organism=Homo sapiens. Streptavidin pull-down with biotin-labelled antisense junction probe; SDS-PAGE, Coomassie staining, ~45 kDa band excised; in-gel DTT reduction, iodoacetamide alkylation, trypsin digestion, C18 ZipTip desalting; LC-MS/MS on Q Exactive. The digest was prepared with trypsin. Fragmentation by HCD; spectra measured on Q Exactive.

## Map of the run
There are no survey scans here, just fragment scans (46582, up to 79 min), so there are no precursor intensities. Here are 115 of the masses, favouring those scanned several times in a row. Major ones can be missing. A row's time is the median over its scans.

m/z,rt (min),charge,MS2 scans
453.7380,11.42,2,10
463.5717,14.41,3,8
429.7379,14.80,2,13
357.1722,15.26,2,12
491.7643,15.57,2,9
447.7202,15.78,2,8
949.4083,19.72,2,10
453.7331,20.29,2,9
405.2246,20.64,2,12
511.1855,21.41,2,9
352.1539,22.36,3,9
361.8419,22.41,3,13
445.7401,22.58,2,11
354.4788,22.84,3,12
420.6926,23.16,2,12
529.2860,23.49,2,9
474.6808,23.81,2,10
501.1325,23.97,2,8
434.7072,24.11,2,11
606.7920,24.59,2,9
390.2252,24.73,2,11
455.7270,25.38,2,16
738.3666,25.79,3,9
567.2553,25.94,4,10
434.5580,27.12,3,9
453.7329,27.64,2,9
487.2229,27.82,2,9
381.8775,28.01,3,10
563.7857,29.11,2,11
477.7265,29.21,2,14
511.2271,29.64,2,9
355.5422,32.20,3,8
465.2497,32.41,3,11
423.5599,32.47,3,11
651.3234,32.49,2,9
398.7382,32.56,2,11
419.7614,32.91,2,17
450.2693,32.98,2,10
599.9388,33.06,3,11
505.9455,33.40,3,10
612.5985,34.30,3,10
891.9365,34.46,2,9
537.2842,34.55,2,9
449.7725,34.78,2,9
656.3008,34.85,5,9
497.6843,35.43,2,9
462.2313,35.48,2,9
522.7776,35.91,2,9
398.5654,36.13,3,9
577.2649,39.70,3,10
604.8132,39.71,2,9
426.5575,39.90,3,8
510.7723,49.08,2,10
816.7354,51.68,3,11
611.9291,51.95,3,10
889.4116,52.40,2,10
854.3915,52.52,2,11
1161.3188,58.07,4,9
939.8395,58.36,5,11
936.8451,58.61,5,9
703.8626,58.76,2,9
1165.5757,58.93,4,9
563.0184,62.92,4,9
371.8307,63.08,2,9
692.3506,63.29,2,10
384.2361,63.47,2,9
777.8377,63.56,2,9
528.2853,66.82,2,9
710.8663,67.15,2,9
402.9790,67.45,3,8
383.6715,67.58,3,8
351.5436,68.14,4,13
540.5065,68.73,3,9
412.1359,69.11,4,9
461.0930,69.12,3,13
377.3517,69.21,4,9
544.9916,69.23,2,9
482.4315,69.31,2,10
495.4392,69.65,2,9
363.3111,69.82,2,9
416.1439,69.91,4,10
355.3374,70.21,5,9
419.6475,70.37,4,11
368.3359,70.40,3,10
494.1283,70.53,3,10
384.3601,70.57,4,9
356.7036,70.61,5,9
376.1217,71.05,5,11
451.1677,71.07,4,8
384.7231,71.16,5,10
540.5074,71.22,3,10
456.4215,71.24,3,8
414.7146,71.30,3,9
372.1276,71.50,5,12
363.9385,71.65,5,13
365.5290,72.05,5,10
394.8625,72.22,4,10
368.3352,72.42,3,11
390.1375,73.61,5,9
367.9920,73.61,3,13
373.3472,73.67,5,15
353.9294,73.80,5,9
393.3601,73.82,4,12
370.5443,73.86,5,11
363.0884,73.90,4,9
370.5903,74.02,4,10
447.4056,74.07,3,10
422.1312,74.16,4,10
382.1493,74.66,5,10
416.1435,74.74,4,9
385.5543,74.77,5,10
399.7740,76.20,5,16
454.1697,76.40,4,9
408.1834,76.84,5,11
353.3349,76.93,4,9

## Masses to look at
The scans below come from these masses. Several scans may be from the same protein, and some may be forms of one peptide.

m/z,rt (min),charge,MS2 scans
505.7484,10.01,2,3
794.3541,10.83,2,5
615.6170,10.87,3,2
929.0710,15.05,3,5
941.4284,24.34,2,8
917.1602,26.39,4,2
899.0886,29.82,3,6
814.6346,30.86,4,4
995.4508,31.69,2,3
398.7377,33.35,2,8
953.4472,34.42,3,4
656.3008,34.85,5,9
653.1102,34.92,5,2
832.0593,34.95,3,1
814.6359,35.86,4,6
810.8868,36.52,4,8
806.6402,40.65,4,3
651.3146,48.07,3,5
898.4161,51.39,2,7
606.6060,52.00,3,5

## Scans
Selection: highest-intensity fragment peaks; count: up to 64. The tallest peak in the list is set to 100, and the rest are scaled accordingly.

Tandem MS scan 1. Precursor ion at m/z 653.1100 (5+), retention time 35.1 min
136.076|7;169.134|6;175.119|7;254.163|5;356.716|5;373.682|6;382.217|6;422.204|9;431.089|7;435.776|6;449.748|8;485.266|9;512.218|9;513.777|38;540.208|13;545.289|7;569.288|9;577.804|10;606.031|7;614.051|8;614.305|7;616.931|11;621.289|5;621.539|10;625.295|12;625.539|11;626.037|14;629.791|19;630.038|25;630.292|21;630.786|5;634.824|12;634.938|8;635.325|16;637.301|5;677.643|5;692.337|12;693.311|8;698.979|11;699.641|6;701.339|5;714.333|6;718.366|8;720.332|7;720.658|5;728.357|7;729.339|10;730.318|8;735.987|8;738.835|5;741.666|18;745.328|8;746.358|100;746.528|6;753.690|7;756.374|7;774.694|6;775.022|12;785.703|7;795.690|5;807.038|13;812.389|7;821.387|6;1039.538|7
Peak labels: imm(Y) at 136.076, y1 at 175.119, b2 at 254.163, y6^2+ at 356.716, b6^2+ at 373.682, b3 at 382.217, b7^2+ at 422.204, y8^2+ at 449.748, y9^2+ at 485.266, y10^2+ at 513.777, b4 at 545.289, y11-17^2+ at 569.288, y11^2+ at 577.804, b5-18 at 614.305, y12^2+ at 634.824, y12^2+ isotope at 635.325, y13^2+ at 692.337, y20^3+ at 698.979, a6 at 718.366, b6-18 at 728.357, b6-17 at 729.339, y21^3+ at 741.666, b6 at 746.358, y15^2+ at 756.374, y22^3+ at 774.694, y22^3+ isotope at 775.022, y23^3+ at 807.038, y16-17^2+ at 812.389, b9 at 1039.538
Best candidate: RPQYSNPPVQGEVM[+15.9949]EGADNQGAGEQGRPVR, carrying a sodium ion in place of a proton (+21.982 Da) at an undetermined site
Match probability: 0.90
Protein: Y-box-binding protein 1 (YBX1, P67809)

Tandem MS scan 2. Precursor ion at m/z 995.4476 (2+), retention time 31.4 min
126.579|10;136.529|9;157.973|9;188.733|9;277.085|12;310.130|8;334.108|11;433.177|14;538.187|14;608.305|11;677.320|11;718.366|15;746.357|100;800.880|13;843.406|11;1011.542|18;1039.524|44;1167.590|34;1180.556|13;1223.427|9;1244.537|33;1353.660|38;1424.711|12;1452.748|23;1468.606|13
Peak labels: internal M[+15.9949]E at 277.085, internal M[+15.9949]EG at 334.108, internal GEVM[+15.9949] at 433.177, y5 at 538.187, internal PPVQGE at 608.305, b12^2+ at 677.320, a6 at 718.366, b6 at 746.357, b7 at 843.406, a9 at 1011.542, b9 at 1039.524, b10 at 1167.590, y12 at 1244.537, b12 at 1353.660, b13 at 1452.748
Best candidate: RPQYSNPPVQGEVM[+15.9949]EGAD
Match probability: 0.85
Protein: Y-box-binding protein 1 (YBX1, P67809)

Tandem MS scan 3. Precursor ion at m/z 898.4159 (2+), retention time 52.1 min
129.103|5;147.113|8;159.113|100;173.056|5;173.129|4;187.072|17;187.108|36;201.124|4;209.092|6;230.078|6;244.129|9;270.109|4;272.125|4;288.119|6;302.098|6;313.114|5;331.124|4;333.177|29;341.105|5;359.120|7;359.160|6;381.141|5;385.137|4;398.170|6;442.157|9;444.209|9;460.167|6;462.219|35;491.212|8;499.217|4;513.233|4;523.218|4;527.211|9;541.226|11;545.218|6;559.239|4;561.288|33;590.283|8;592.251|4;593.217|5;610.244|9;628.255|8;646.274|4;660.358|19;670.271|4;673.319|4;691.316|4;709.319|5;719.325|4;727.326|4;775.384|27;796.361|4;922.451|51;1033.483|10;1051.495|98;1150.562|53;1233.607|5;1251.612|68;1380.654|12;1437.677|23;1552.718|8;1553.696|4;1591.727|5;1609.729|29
Peak labels: y1-18 at 129.103, y1 at 147.113, a2 at 159.113, internal GD at 173.056, internal TV-28 at 173.129, internal GE at 187.072, b2 at 187.108, internal TV at 201.124, internal GDG at 230.078, b3 at 244.129, internal GET-18 at 270.109, internal VGD at 272.125, internal GET at 288.119, internal DGE at 302.098, y3 at 333.177, internal GDGE at 359.120, b4 at 359.160, b5-18 at 398.170, y4-18 at 444.209, y4 at 462.219, internal VEFD at 491.212, b6-18 at 527.211, b6 at 545.218, y5 at 561.288, b7-18 at 628.255, b7 at 646.274, y6 at 660.358, b8-18 at 727.326, y7 at 775.384, y15-18^2+ at 796.361, y8 at 922.451, y9-18 at 1033.483, y9 at 1051.495, y10 at 1150.562, y11-18 at 1233.607, y11 at 1251.612, y12 at 1380.654, y13 at 1437.677, y14 at 1552.718, y15-18 at 1591.727, y15 at 1609.729
Best candidate: SVGDGETVEFDVVEGEK
Match probability: 0.99
Protein: Y-box-binding protein 1 (YBX1, P67809) (or a close relative)

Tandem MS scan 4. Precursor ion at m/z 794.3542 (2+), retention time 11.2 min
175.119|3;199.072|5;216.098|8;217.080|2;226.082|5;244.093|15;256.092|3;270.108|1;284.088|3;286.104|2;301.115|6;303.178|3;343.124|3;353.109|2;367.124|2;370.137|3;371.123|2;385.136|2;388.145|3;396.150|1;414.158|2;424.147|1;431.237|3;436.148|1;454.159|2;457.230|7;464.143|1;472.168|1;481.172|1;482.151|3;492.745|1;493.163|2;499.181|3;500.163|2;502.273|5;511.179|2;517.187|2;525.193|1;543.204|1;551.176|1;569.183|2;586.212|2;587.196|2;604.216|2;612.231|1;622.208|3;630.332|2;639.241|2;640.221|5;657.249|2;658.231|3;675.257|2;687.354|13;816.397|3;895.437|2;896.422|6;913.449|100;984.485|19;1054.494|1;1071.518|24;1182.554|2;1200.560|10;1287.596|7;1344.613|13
Peak labels: y1 at 175.119, internal SE-18 at 199.072, a2 at 216.098, internal SE at 217.080, b2-18 at 226.082, b2 at 244.093, b3-17 at 284.088, b3 at 301.115, y2 at 303.178, b4-18 at 370.137, b4-17 at 371.123, b4 at 388.145, y3 at 431.237, y8^2+ at 457.230, y9^2+ at 492.745, b5-18 at 499.181, b5-17 at 500.163, y4 at 502.273, b5 at 517.187, b6-18 at 586.212, b6-17 at 587.196, b6 at 604.216, y5 at 630.332, b7-18 at 657.249, b7-17 at 658.231, b7 at 675.257, y6 at 687.354, y7 at 816.397, y8-18 at 895.437, y8-17 at 896.422, y8 at 913.449, y9 at 984.485, y10-17 at 1054.494, y10 at 1071.518, y11-18 at 1182.554, y11 at 1200.560, y12 at 1287.596, y13 at 1344.613
Best candidate: NEGSESAPEGQAQQR
Match probability: 0.99
Protein: Y-box-binding protein 1 (YBX1, P67809)

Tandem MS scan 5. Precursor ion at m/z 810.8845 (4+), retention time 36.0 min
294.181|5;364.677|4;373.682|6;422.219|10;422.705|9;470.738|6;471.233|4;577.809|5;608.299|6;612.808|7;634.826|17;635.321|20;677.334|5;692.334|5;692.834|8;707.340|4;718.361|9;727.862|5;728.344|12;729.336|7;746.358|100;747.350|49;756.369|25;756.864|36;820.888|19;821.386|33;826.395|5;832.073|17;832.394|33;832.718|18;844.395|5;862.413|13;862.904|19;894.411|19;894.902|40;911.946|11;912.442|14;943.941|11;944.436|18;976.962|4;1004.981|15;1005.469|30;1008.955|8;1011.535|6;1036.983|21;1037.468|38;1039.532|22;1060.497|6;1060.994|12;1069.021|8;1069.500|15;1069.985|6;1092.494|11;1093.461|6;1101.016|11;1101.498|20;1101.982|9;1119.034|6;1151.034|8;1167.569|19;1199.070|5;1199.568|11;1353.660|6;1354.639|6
Against scan 1, the neutral mass is about 21.00 Da lighter. Recurring here: scan 1's b6, b6^2+, b9 and y11^2+.
Peak labels: internal PPV at 294.181, b6-18^2+ at 364.677, b6^2+ at 373.682, b8^2+ at 470.738, internal EQGR at 471.233, y11^2+ at 577.809, b11^2+ at 612.808, y12^2+ at 635.321, b12^2+ at 677.334, y13^2+ at 692.834, b13-17^2+ at 718.361, y14^2+ at 728.344, b6-17 at 729.336, b6 at 746.358, y15^2+ at 756.864, y16^2+ at 821.386, b7-17 at 826.395, y24^3+ at 832.394, y17-64^2+ at 862.904, y17^2+ at 894.902, y18-64^2+ at 912.442, y18^2+ at 944.436, y19-64^2+ at 976.962, y20-64^2+ at 1005.469, y19^2+ at 1008.955, a9 at 1011.535, y20^2+ at 1037.468, b9 at 1039.532, y21-64^2+ at 1069.500, y21-18^2+ at 1092.494, y21^2+ at 1101.498, y22-64^2+ at 1119.034, y22^2+ at 1151.034, y23^2+ at 1199.568, b12 at 1353.660
Best candidate: RPQYSNPPVQGEVM[+15.9949]EGADN[+0.9840]QGAGEQGRPVR
Match probability: 0.75
Lower-ranked matches: RPQYSNPPVQGEVM[+15.9949]EGADNQGAGEQ[+0.9840]GRPVR 0.05
Too few site-determining ions to place the modification firmly.
Protein: Y-box-binding protein 1 (YBX1, P67809), if the peptide is right

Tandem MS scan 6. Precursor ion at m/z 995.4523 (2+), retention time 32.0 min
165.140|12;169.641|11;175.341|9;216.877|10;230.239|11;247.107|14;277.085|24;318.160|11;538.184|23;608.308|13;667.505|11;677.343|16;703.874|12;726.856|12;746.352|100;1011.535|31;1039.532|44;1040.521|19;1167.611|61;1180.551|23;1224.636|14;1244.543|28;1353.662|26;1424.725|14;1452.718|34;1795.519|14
The same precursor as scan 2. Recurring here: scan 2's b6, b9, b10, b12, b13, y5 and y12.
Peak labels: internal M[+15.9949]E at 277.085, y5 at 538.184, internal PPVQGE at 608.308, b12^2+ at 677.343, b13^2+ at 726.856, b6 at 746.352, a9 at 1011.535, b9 at 1039.532, b10 at 1167.611, y12-64 at 1180.551, b11 at 1224.636, y12 at 1244.543, b12 at 1353.662, a13 at 1424.725, b13 at 1452.718
Best candidate: RPQYSNPPVQGEVM[+15.9949]EGAD
Match probability: 0.90
Protein: Y-box-binding protein 1 (YBX1, P67809)

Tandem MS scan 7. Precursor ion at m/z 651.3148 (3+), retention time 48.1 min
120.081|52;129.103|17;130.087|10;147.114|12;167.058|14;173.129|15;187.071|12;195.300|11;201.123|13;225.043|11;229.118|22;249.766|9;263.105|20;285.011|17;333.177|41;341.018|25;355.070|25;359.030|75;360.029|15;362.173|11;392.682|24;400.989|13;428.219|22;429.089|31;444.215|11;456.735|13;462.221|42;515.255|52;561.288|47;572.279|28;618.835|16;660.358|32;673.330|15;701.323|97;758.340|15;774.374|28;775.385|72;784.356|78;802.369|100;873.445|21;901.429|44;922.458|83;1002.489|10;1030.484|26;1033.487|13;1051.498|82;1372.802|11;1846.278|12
Against scan 3, the neutral mass is about 156.11 Da heavier. The peaks in common include that scan's y1, y3, y4, y5, y6, y7, y8 and y9. Shifted by that mass: that scan's b4 to 515.255 (b5 here), b6 to 701.323 (b7 here), b7 to 802.369 (b8 here).
Peak labels: imm(F) at 120.081, y1-18 at 129.103, y1-17 at 130.087, y1 at 147.114, internal TV-28 at 173.129, internal GE at 187.071, internal TV at 201.123, internal VE at 229.118, internal FD at 263.105, y3 at 333.177, internal FDV at 362.173, b8-18^2+ at 392.682, y4-18 at 444.215, y4 at 462.221, b5 at 515.255, y5 at 561.288, b6 at 572.279, y6 at 660.358, a7 at 673.330, b7 at 701.323, a8 at 774.374, y7 at 775.385, b8-18 at 784.356, b8 at 802.369, a9 at 873.445, b9 at 901.429, y8 at 922.458, a10 at 1002.489, b10 at 1030.484, y9-18 at 1033.487, y9 at 1051.498
Best candidate: RSVGDGETVEFDVVEGEK
Match probability: 0.99
Protein: Y-box-binding protein 1 (YBX1, P67809) (or a close relative)

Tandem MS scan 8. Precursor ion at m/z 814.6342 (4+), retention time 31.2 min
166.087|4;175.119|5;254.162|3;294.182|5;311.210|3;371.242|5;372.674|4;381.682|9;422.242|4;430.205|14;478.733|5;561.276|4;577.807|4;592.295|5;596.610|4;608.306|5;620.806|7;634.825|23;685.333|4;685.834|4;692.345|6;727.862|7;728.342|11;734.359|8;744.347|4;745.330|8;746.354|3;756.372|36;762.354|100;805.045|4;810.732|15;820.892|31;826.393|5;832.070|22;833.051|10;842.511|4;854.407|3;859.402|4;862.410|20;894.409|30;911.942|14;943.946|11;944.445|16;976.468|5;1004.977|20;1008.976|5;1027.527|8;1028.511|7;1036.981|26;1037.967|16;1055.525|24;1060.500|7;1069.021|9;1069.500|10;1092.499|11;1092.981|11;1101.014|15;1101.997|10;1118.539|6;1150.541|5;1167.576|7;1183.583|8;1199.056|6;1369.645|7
Against scan 1, the neutral mass is about 6.01 Da lighter. Recurring here: that scan's y1, y11^2+, y12^2+, y13^2+ and y15^2+.
Peak labels: y1 at 175.119, internal RP at 254.162, internal PPV at 294.182, y3 at 371.242, b6-18^2+ at 372.674, b6^2+ at 381.682, internal PPVQ at 422.242, b7^2+ at 430.205, b8^2+ at 478.733, b4 at 561.276, y11^2+ at 577.807, b10^2+ at 592.295, y17^3+ at 596.610, internal PPVQGE at 608.306, b11^2+ at 620.806, y12^2+ at 634.825, b12^2+ at 685.333, b12^2+ isotope at 685.834, y13^2+ at 692.345, y14^2+ at 727.862, a6 at 734.359, b6-18 at 744.347, b6-17 at 745.330, y15^2+ at 756.372, b6 at 762.354, y16^2+ at 820.892, y24^3+ at 832.070, b7 at 859.402, y17-64^2+ at 862.410, y17^2+ at 894.409, y18-64^2+ at 911.942, y18^2+ at 943.946, y18^2+ isotope at 944.445, y20-64^2+ at 1004.977, a9 at 1027.527, y20^2+ at 1036.981, b9 at 1055.525, y21-17^2+ at 1092.499, y21^2+ at 1101.014, y22-64^2+ at 1118.539, y22^2+ at 1150.541, b10 at 1183.583, y23^2+ at 1199.056, b12 at 1369.645
Best candidate: RP[+15.9949]QYSNPPVQGEVM[+15.9949]EGADNQGAGEQGRPVR
Match probability: 0.65
Protein: Y-box-binding protein 1 (YBX1, P67809), if the peptide is right

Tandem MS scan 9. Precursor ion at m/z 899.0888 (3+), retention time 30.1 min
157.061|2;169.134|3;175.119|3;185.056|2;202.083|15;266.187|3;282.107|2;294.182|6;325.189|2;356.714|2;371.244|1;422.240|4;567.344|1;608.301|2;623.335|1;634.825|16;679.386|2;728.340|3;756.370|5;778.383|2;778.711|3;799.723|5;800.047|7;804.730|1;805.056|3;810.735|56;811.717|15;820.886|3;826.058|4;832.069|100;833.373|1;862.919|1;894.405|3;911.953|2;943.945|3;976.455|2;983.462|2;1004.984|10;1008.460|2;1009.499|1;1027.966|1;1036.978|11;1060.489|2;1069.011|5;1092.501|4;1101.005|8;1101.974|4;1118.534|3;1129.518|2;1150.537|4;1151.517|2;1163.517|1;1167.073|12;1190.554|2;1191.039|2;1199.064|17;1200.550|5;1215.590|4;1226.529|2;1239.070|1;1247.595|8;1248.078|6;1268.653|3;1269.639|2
Relative to scan 1, this peptide measures about 566.27 Da lighter. The peaks in common include that scan's y1, y6^2+, y12^2+ and y15^2+.
Peak labels: y1 at 175.119, b2-17 at 185.056, b2 at 202.083, b3-17 at 282.107, internal PPV at 294.182, internal PVQ at 325.189, y6^2+ at 356.714, y3 at 371.244, internal PPVQ at 422.240, y5-17 at 567.344, internal PPVQGE at 608.301, y12^2+ at 634.825, y15^2+ at 756.370, y16^2+ at 820.886, y24^3+ at 832.069, y17^2+ at 894.405, y18^2+ at 943.945, y19^2+ at 1008.460, y20-18^2+ at 1027.966, y20^2+ at 1036.978, y21-64^2+ at 1069.011, y21-17^2+ at 1092.501, y21^2+ at 1101.005, y22-64^2+ at 1118.534, y22^2+ at 1150.537, y23-64^2+ at 1167.073, y23-17^2+ at 1190.554, y23^2+ at 1199.064, y24-64^2+ at 1215.590, y24-17^2+ at 1239.070, y24^2+ at 1247.595, y12 at 1268.653
Best candidate: SNPPVQGEVM[+15.9949]EGADNQGAGEQGRPVR
Match probability: 0.99
Protein: Y-box-binding protein 1 (YBX1, P67809)

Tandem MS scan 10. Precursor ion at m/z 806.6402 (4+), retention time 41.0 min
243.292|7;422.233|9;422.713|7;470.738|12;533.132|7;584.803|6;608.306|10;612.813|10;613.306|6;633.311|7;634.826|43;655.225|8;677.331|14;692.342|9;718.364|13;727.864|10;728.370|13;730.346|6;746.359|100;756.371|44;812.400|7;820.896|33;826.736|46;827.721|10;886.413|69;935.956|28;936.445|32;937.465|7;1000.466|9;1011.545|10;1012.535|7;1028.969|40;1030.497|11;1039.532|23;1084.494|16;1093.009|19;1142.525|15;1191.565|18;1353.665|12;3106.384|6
Relative to scan 1, the neutral mass is about 37.98 Da lighter. Shared peaks include that scan's b6, b9, y12^2+, y13^2+ and y15^2+.
Peak labels: b8^2+ at 470.738, internal PPVQGE at 608.306, b11^2+ at 612.813, y12^2+ at 634.826, b12^2+ at 677.331, y13^2+ at 692.342, b13-17^2+ at 718.364, y14^2+ at 727.864, y14^2+ isotope at 728.370, b6 at 746.359, y15^2+ at 756.371, y16^2+ at 820.896, y24^3+ at 826.736, y17^2+ at 886.413, y18^2+ at 935.956, y19^2+ at 1000.466, a9 at 1011.545, y20^2+ at 1028.969, b9 at 1039.532, y21-17^2+ at 1084.494, y21^2+ at 1093.009, y22^2+ at 1142.525, b12 at 1353.665
Best candidate: RPQYSNPPVQGEVMEGADNQGAGEQGRPVR
Match probability: 0.90
Protein: Y-box-binding protein 1 (YBX1, P67809)

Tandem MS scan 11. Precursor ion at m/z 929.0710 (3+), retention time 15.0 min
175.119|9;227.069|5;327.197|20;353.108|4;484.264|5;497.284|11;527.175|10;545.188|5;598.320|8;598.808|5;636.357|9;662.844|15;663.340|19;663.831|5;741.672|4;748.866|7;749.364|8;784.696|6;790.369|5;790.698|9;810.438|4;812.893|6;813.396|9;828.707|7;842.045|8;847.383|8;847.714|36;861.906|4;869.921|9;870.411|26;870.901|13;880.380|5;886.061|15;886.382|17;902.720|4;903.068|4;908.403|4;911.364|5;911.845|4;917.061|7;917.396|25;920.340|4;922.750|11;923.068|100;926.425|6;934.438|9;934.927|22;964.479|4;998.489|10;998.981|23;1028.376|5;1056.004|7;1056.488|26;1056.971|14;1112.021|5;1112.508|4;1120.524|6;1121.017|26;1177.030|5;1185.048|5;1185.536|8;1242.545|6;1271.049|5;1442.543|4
Peak labels: y1 at 175.119, b2-18 at 227.069, y5^2+ at 327.197, b5-18 at 527.175, b5 at 545.188, y10^2+ at 598.320, y5-17 at 636.357, y11^2+ at 662.844, y11^2+ isotope at 663.340, y13^2+ at 748.866, y13^2+ isotope at 749.364, y14^2+ at 812.893, y14^2+ isotope at 813.396, y21^3+ at 828.707, y22^3+ at 847.714, y15-17^2+ at 861.906, y15^2+ at 870.411, y23^3+ at 886.061, precursor-18^3+ at 923.068, y16-17^2+ at 926.425, y16^2+ at 934.927, y17^2+ at 998.981, b9-18 at 1028.376, y18^2+ at 1056.488, y19-18^2+ at 1112.021, y19-17^2+ at 1112.508, y19^2+ at 1121.017, y20-17^2+ at 1177.030, y20^2+ at 1185.536, y21^2+ at 1242.545, y22^2+ at 1271.049
Best candidate: EDGNEEDKEN[+0.9840]QGDETQGQQPPQRR
Match probability: 0.60
Lower-ranked matches: EDGNEEDKENQGDETQGQQ[+0.9840]PPQRR 0.15; EDGNEEDKENQ[+0.9840]GDETQGQQPPQRR 0.10; EDGNEEDKENQGDETQGQ[+0.9840]QPPQRR 0.10
Too few site-determining ions to place the modification firmly.
Protein: Y-box-binding protein 1 (YBX1, P67809)

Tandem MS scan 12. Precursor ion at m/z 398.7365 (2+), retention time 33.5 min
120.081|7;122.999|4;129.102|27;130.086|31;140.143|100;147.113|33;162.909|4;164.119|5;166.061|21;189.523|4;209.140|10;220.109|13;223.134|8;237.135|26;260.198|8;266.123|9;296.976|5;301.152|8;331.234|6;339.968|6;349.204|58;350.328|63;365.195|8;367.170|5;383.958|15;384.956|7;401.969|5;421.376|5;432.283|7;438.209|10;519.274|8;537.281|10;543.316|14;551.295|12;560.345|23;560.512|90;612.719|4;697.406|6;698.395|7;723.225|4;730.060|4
Peak labels: y1-18 at 129.102, y1-17 at 130.086, y1 at 147.113, a2 at 209.140, b2 at 237.135, y2 at 260.198, internal QTA at 301.152, y3 at 331.234, y6^2+ at 349.204, b3 at 365.195, y4 at 432.283, internal HQTA at 438.209, b5-18 at 519.274, b5 at 537.281, y5-17 at 543.316, y5 at 560.345, y6 at 697.406
Best candidate: VHQTAIK
Match probability: 0.99
Protein: Y-box-binding protein 1 (YBX1, P67809) (or a close relative)

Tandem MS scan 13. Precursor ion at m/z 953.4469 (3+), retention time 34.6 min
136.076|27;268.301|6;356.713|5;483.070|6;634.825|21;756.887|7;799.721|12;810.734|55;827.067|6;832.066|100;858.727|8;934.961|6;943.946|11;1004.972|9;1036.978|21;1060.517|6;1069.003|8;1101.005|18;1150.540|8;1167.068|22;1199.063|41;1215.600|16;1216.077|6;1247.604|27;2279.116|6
Relative to scan 9, the neutral mass is about 163.07 Da heavier. The peaks in common include scan 9's y12^2+, y18^2+, y20^2+, y21^2+, y22^2+, y23^2+, y24^2+ and y24^3+.
Peak labels: imm(Y) at 136.076, y6^2+ at 356.713, y12^2+ at 634.825, y24^3+ at 832.066, y18^2+ at 943.946, y20-64^2+ at 1004.972, y20^2+ at 1036.978, y21-64^2+ at 1069.003, y21^2+ at 1101.005, y22^2+ at 1150.540, y23-64^2+ at 1167.068, y23^2+ at 1199.063, y24-64^2+ at 1215.600, y24^2+ at 1247.604
Best candidate: YSNPPVQGEVM[+15.9949]EGADNQGAGEQGRPVR
Match probability: 0.90
Protein: Y-box-binding protein 1 (YBX1, P67809)

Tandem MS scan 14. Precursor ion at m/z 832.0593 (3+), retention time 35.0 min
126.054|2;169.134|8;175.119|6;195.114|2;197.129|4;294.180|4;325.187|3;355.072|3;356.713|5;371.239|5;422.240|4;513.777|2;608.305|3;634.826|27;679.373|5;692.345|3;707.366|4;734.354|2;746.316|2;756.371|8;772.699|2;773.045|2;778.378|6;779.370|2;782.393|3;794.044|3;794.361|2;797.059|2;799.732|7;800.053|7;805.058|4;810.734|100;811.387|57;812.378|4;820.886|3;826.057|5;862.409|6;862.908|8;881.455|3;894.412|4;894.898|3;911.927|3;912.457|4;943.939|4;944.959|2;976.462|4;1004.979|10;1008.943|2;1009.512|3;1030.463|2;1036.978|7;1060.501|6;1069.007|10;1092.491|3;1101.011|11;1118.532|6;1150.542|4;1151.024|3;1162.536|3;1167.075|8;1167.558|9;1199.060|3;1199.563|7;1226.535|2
Relative to scan 9, the neutral mass is about 201.09 Da lighter. Recurring here: scan 9's y15^2+, y16^2+, y17^2+, y18^2+, y20^2+, y21^2+, y22^2+ and y23^2+.
Peak labels: y1 at 175.119, b2 at 195.114, b3 at 294.180, internal PVQ at 325.187, y6^2+ at 356.713, y3 at 371.239, b4 at 422.240, y10^2+ at 513.777, b6 at 608.305, y12^2+ at 634.826, a7 at 679.373, y13^2+ at 692.345, b7 at 707.366, y15^2+ at 756.371, precursor-64^3+ at 810.734, y16-17^2+ at 812.378, y16^2+ at 820.886, precursor-18^3+ at 826.057, y17-64^2+ at 862.409, y17-64^2+ isotope at 862.908, y8-17 at 881.455, y17^2+ at 894.412, y18^2+ at 943.939, y20-64^2+ at 1004.979, y10-17 at 1009.512, y20^2+ at 1036.978, y21-64^2+ at 1069.007, y21-17^2+ at 1092.491, y21^2+ at 1101.011, y22-64^2+ at 1118.532, y22^2+ at 1150.542, b12-64 at 1162.536, y23^2+ at 1199.060, y23^2+ isotope at 1199.563, b12 at 1226.535
Best candidate: PPVQGEVM[+15.9949]EGADNQGAGEQGRPVR
Match probability: 0.99
Protein: Y-box-binding protein 1 (YBX1, P67809)

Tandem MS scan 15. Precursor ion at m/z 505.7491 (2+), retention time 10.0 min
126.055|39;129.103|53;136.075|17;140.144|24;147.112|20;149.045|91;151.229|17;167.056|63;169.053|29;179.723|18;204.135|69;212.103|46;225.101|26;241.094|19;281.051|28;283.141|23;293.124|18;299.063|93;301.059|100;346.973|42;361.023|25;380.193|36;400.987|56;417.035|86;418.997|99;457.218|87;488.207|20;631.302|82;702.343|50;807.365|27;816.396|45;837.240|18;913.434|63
Peak labels: y1-18 at 129.103, y1 at 147.112, y2 at 204.135, internal PNA at 283.141, b4 at 380.193, y9^2+ at 457.218, y6 at 631.302, y7 at 702.343, b8 at 807.365, y8 at 816.396, y9 at 913.434
Best candidate: PPNAPSQDGK
Match probability: 0.99
Protein: Y-box-binding protein 3 (YBX3, P16989)

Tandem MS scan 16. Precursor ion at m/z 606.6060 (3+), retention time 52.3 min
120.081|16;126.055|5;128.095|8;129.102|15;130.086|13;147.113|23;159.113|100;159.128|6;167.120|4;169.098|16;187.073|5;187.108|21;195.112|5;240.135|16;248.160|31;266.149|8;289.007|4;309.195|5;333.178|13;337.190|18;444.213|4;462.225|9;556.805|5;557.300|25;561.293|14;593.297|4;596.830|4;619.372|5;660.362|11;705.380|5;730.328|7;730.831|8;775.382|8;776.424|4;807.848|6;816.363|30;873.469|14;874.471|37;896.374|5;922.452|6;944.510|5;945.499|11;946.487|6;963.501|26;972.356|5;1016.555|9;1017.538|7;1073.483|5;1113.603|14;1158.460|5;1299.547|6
Compared with scan 3, this peptide measures about 21.98 Da heavier. Shared peaks include that scan's b2, y1, y3, y4, y5, y6, y7 and y8. Shifted by that mass: scan 3's y9 to 1073.483.
Peak labels: imm(F) at 120.081, y1-18 at 129.102, y1-17 at 130.086, y1 at 147.113, a2 at 159.113, b2-18 at 169.098, internal GE at 187.073, b2 at 187.108, y3 at 333.178, y4-18 at 444.213, y4 at 462.225, y5 at 561.293, y6 at 660.362, y13^2+ at 730.328, y13^2+ isotope at 730.831, y7 at 775.382, y15-17^2+ at 807.848, y15^2+ at 816.363, b9 at 896.374, y8 at 922.452, y9 at 1073.483, b11 at 1158.460
Best candidate: SVGDGETVEFDVVEGEK and a sodium ion in place of a proton (+21.982 Da), position not fixed by the fragments
Match probability: 0.90
Protein: Y-box-binding protein 1 (YBX1, P67809) (or a close relative)

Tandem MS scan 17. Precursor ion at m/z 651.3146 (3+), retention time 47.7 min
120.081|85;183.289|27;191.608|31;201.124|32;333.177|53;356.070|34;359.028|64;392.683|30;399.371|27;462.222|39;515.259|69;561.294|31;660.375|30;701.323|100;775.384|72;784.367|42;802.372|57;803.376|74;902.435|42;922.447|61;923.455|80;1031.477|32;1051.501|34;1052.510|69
The same precursor as scan 7 and at about the same time. The peaks in common include scan 7's b7, b8, y3, y4, y5, y7, y8 and y9.
Peak labels: imm(F) at 120.081, internal TV at 201.124, y3 at 333.177, b8-18^2+ at 392.683, y4 at 462.222, b5 at 515.259, y5 at 561.294, b7 at 701.323, y7 at 775.384, b8-18 at 784.367, b8 at 802.372, y8 at 922.447, y9 at 1051.501
Best candidate: RSVGDGETVEFDVVEGEK
Match probability: 0.99
Protein: Y-box-binding protein 1 (YBX1, P67809) (or a close relative)

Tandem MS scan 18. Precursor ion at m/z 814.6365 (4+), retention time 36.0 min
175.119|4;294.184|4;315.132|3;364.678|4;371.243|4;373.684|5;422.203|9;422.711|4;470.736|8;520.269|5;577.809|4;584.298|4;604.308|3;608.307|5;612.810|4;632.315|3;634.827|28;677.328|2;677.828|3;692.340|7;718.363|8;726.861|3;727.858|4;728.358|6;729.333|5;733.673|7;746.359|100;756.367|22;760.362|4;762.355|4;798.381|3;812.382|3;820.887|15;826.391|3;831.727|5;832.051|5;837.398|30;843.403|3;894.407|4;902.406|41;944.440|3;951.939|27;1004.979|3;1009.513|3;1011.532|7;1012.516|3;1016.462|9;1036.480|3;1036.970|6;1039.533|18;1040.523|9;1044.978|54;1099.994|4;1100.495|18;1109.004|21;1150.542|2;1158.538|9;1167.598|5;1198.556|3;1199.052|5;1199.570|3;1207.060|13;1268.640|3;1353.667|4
Against scan 10, the neutral mass is about 31.99 Da heavier. Shared peaks include scan 10's b11^2+, b12, b12^2+, y12^2+, y13^2+, y14^2+, y15^2+ and y16^2+. Shifted by that mass, divided by the ion's charge: that scan's y17^2+ to 902.406, y18^2+ to 951.939, y19^2+ to 1016.462, y20^2+ to 1044.978, y21^2+ to 1109.004.
Peak labels: y1 at 175.119, internal QGE at 315.132, b6-18^2+ at 364.678, y3 at 371.243, b6^2+ at 373.684, b7^2+ at 422.203, b8^2+ at 470.736, b9^2+ at 520.269, y11^2+ at 577.809, b10^2+ at 584.298, internal PPVQGE at 608.307, b11^2+ at 612.810, b5 at 632.315, y12^2+ at 634.827, b12^2+ at 677.328, b12^2+ isotope at 677.828, y13^2+ at 692.340, b13-17^2+ at 718.363, b13^2+ at 726.861, y14^2+ at 727.858, b6-18 at 728.358, b6-17 at 729.333, b6 at 746.359, y15^2+ at 756.367, y16-17^2+ at 812.382, y16^2+ at 820.887, b7-17 at 826.391, y24^3+ at 837.398, b7 at 843.403, y17^2+ at 902.406, y18^2+ at 951.939, y10-17 at 1009.513, a9 at 1011.532, y19^2+ at 1016.462, b9 at 1039.533, y20^2+ at 1044.978, y21-18^2+ at 1099.994, y21-17^2+ at 1100.495, y21^2+ at 1109.004, y22^2+ at 1158.538, b10 at 1167.598, y23-17^2+ at 1198.556, y23-17^2+ isotope at 1199.052, y23^2+ at 1207.060, y12 at 1268.640, b12 at 1353.667
Best candidate: RPQYSNPPVQGEVM[+31.9898]EGADNQGAGEQGRPVR
Match probability: 0.90
Protein: Y-box-binding protein 1 (YBX1, P67809)

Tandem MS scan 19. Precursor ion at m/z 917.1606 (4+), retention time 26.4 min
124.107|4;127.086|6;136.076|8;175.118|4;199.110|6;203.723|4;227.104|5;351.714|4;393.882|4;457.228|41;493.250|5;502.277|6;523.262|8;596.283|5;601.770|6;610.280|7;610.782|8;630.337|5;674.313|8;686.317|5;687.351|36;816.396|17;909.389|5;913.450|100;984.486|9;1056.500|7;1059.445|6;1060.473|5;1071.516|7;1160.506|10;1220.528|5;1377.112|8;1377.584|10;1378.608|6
Relative to scan 4, this peptide measures about 2077.92 Da heavier. Shared peaks include that scan's y4, y5, y6, y7, y8, y8^2+, y9 and y10.
Peak labels: a2 at 127.086, imm(Y) at 136.076, y1 at 175.118, internal PE-28 at 199.110, internal PE at 227.104, y8^2+ at 457.228, y4 at 502.277, b5 at 523.262, b10-17^2+ at 601.770, b10^2+ at 610.280, b10^2+ isotope at 610.782, y5 at 630.337, b11^2+ at 674.313, b6 at 686.317, y6 at 687.351, y7 at 816.396, y8 at 913.450, y9 at 984.486, b9 at 1056.500, y10 at 1071.516, b25^2+ at 1377.112
Best candidate: GPPRN[+0.9840]YQQNYQNSESGEKNEGSESAPEGQAQQR
Match probability: 0.80
Protein: Y-box-binding protein 1 (YBX1, P67809), if the peptide is right

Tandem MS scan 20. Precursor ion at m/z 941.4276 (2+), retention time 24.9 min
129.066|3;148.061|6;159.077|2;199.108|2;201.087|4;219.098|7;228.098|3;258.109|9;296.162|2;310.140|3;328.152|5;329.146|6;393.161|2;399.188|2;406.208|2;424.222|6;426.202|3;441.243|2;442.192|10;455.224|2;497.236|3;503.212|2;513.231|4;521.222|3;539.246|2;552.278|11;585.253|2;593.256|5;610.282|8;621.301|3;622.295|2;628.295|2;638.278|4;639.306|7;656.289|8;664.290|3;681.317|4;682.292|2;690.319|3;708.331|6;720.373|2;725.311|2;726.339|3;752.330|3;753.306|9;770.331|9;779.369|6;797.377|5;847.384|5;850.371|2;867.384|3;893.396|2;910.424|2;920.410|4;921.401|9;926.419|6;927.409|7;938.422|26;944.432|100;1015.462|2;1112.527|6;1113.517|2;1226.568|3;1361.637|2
Peak labels: b2 at 129.066, y1 at 148.061, internal SA at 159.077, internal PT at 199.108, y2-18 at 201.087, y2 at 219.098, b3 at 258.109, internal PPT at 296.162, internal PTE-18 at 310.140, internal PTE at 328.152, b4 at 329.146, y4 at 393.161, internal EAPT at 399.188, internal PPTQ at 424.222, b5 at 426.202, internal PTEN at 442.192, internal PTQQ at 455.224, y5-18 at 503.212, y5 at 521.222, internal PTENP at 539.246, internal PPTQQ at 552.278, internal PTENPA at 610.282, a7 at 628.295, b7-18 at 638.278, internal PPTQQS at 639.306, b7 at 656.289, b8-17 at 753.306, b8 at 770.331, y8 at 847.384, b9 at 867.384, a10 at 910.424, b10-18 at 920.410, b10-17 at 921.401, y9-18 at 926.419, y9-17 at 927.409, b10 at 938.422, y9 at 944.432, y10 at 1015.462, y11 at 1112.527, y12 at 1226.568, b14 at 1361.637
Best candidate: AGEAPTENPAPPTQQSSAE
Match probability: 0.99
Protein: Y-box-binding protein 3 (YBX3, P16989)

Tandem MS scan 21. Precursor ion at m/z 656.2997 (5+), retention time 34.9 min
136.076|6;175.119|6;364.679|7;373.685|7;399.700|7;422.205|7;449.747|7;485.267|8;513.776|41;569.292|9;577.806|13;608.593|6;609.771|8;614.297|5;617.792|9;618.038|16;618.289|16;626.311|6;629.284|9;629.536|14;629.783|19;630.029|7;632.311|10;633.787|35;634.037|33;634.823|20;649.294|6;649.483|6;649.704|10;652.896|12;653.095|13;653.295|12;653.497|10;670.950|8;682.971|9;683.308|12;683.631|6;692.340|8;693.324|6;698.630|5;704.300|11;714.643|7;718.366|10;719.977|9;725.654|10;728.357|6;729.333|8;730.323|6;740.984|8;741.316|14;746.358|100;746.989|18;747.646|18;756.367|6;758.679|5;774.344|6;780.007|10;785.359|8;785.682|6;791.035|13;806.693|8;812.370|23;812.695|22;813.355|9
Peak labels: imm(Y) at 136.076, y1 at 175.119, b6-18^2+ at 364.679, b6^2+ at 373.685, b7^2+ at 422.205, y8^2+ at 449.747, y9^2+ at 485.267, y10^2+ at 513.776, y11-17^2+ at 569.292, y11^2+ at 577.806, b5-18 at 614.297, y12-17^2+ at 626.311, b5 at 632.311, y12^2+ at 634.823, precursor-17^5+ at 652.896, precursor-17^5+ isotope at 653.095, precursor-17^5+ 2nd isotope at 653.295, precursor-17^5+ 3rd isotope at 653.497, y13^2+ at 692.340, y20^3+ at 704.300, a6 at 718.366, b6-18 at 728.357, b6-17 at 729.333, b6 at 746.358, y21^3+ at 746.989, y15^2+ at 756.367, y22^3+ at 780.007, y23^3+ at 812.370
Best candidate: RPQYSNPPVQGEVM[+15.9949]EGADNQGAGEQGRPVR and a calcium ion in place of two protons (+37.947 Da), position not fixed by the fragments
Match probability: 0.35
Protein: Y-box-binding protein 1 (YBX1, P67809), if the peptide is right

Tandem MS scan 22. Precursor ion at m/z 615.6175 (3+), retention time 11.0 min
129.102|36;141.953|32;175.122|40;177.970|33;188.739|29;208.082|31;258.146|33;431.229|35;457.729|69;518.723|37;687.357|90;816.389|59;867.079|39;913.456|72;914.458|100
Relative to scan 4, this peptide measures about 257.14 Da heavier. The peaks in common include that scan's y1, y3, y6, y7 and y8.
Peak labels: y1 at 175.122, b2 at 258.146, y3 at 431.229, y6 at 687.357, y7 at 816.389, y8 at 913.456
Best candidate: EKNEGSESAPEGQAQQR
Match probability: 0.90
Protein: Y-box-binding protein 1 (YBX1, P67809)

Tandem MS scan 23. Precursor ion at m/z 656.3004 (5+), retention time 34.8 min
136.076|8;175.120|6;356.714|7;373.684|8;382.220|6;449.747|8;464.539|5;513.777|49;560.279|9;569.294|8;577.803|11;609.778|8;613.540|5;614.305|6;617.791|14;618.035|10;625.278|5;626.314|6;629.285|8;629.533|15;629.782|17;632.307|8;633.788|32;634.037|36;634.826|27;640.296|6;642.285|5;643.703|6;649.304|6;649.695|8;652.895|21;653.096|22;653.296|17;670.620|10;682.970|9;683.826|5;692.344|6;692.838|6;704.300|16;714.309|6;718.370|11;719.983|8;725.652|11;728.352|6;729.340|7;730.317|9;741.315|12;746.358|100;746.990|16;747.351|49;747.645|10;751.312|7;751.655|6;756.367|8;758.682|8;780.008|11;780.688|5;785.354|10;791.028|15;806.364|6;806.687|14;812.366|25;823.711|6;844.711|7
Against scan 1, the neutral mass is about 15.95 Da heavier. Recurring here: scan 1's y1, y6^2+, y8^2+, y10^2+, y11^2+, y12^2+, y13^2+ and y15^2+. Moved by the same mass, divided by the ion's charge: scan 1's y20^3+ to 704.300, y21^3+ to 746.990, y22^3+ to 780.008, y23^3+ to 812.366.
Peak labels: imm(Y) at 136.076, y1 at 175.120, y6^2+ at 356.714, b6^2+ at 373.684, b3 at 382.220, y8^2+ at 449.747, y10^2+ at 513.777, y11-17^2+ at 569.294, y11^2+ at 577.803, b5-18 at 614.305, y12-17^2+ at 626.314, b5 at 632.307, y12^2+ at 634.826, precursor-17^5+ at 652.895, precursor-17^5+ isotope at 653.096, precursor-17^5+ 2nd isotope at 653.296, y13-17^2+ at 683.826, y13^2+ at 692.344, y20^3+ at 704.300, b6-18 at 728.352, b6-17 at 729.340, b6 at 746.358, y21^3+ at 746.990, y15-18^2+ at 747.351, y15^2+ at 756.367, y22^3+ at 780.008, y23^3+ at 812.366, y24^3+ at 844.711
Best candidate: RPQYSNPPVQGEVM[+15.9949]EGADNQGAGEQGRPVR, carrying a calcium ion in place of two protons (+37.947 Da) at an undetermined site
Match probability: 0.75
Lower-ranked matches: RPQYSNP[+15.9949]PVQGEVMEGADNQGAGEQGRPVR plus a calcium ion in place of two protons (+37.947 Da), site not determined 0.05; RPQYSNPP[+15.9949]VQGEVMEGADNQGAGEQGRPVR + a calcium ion in place of two protons (+37.947 Da) (site open) 0.05
Too few site-determining ions to place the modification firmly.
Protein: Y-box-binding protein 1 (YBX1, P67809)

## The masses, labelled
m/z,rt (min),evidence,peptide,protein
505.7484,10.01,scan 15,PPNAPSQDGK,YBX3
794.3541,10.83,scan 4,NEGSESAPEGQAQQR,YBX1
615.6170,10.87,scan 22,EKNEGSESAPEGQAQQR,YBX1
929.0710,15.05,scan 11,EDGNEEDKEN[+0.9840]QGDETQGQQPPQRR (site uncertain),YBX1
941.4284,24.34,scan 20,AGEAPTENPAPPTQQSSAE,YBX3
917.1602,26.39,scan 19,GPPRN[+0.9840]YQQNYQNSESGEKNEGSESAPEGQAQQR (uncertain),"YBX1, if the peptide is right"
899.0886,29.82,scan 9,SNPPVQGEVM[+15.9949]EGADNQGAGEQGRPVR,YBX1
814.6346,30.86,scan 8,RP[+15.9949]QYSNPPVQGEVM[+15.9949]EGADNQGAGEQGRPVR (uncertain),"YBX1, if the peptide is right"
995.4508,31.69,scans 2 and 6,RPQYSNPPVQGEVM[+15.9949]EGAD,YBX1
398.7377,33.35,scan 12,VHQTAIK,YBX1 (or a close relative)
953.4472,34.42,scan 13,YSNPPVQGEVM[+15.9949]EGADNQGAGEQGRPVR,YBX1
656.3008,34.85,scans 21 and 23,"RPQYSNPPVQGEVM[+15.9949]EGADNQGAGEQGRPVR and a calcium ion in place of two protons (+37.947 Da), position not fixed by the fragments (site uncertain)",YBX1
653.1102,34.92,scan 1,"RPQYSNPPVQGEVM[+15.9949]EGADNQGAGEQGRPVR plus a sodium ion in place of a proton (+21.982 Da), site not determined",YBX1
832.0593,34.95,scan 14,PPVQGEVM[+15.9949]EGADNQGAGEQGRPVR,YBX1
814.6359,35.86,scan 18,RPQYSNPPVQGEVM[+31.9898]EGADNQGAGEQGRPVR,YBX1
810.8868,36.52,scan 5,RPQYSNPPVQGEVM[+15.9949]EGADN[+0.9840]QGAGEQGRPVR (uncertain),"YBX1, if the peptide is right"
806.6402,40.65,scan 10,RPQYSNPPVQGEVMEGADNQGAGEQGRPVR,YBX1
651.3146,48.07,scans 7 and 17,RSVGDGETVEFDVVEGEK,YBX1 (or a close relative)
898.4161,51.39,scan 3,SVGDGETVEFDVVEGEK,YBX1 (or a close relative)
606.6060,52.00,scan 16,SVGDGETVEFDVVEGEK with a sodium ion in place of a proton (+21.982 Da); the site is not settled,YBX1 (or a close relative)

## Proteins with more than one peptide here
- Scans 1, 2, 3, 4, 6, 7, 9, 10, 11, 12, 13, 14, 16, 17, 18, 22 and 23: 11 peptides of Y-box-binding protein 1 (YBX1, P67809). These scans cover residues 86-92, 101-118, 169-185, 205-234 and 257-280 of its 324 residues. 3 of the peptides could also come from a close relative. Scans 5, 8, 19 and 21 may belong here too.
- Scans 15 and 20: 2 peptides of Y-box-binding protein 3 (YBX3, P16989). These scans cover residues 341-350 and 354-372 of its 372 residues.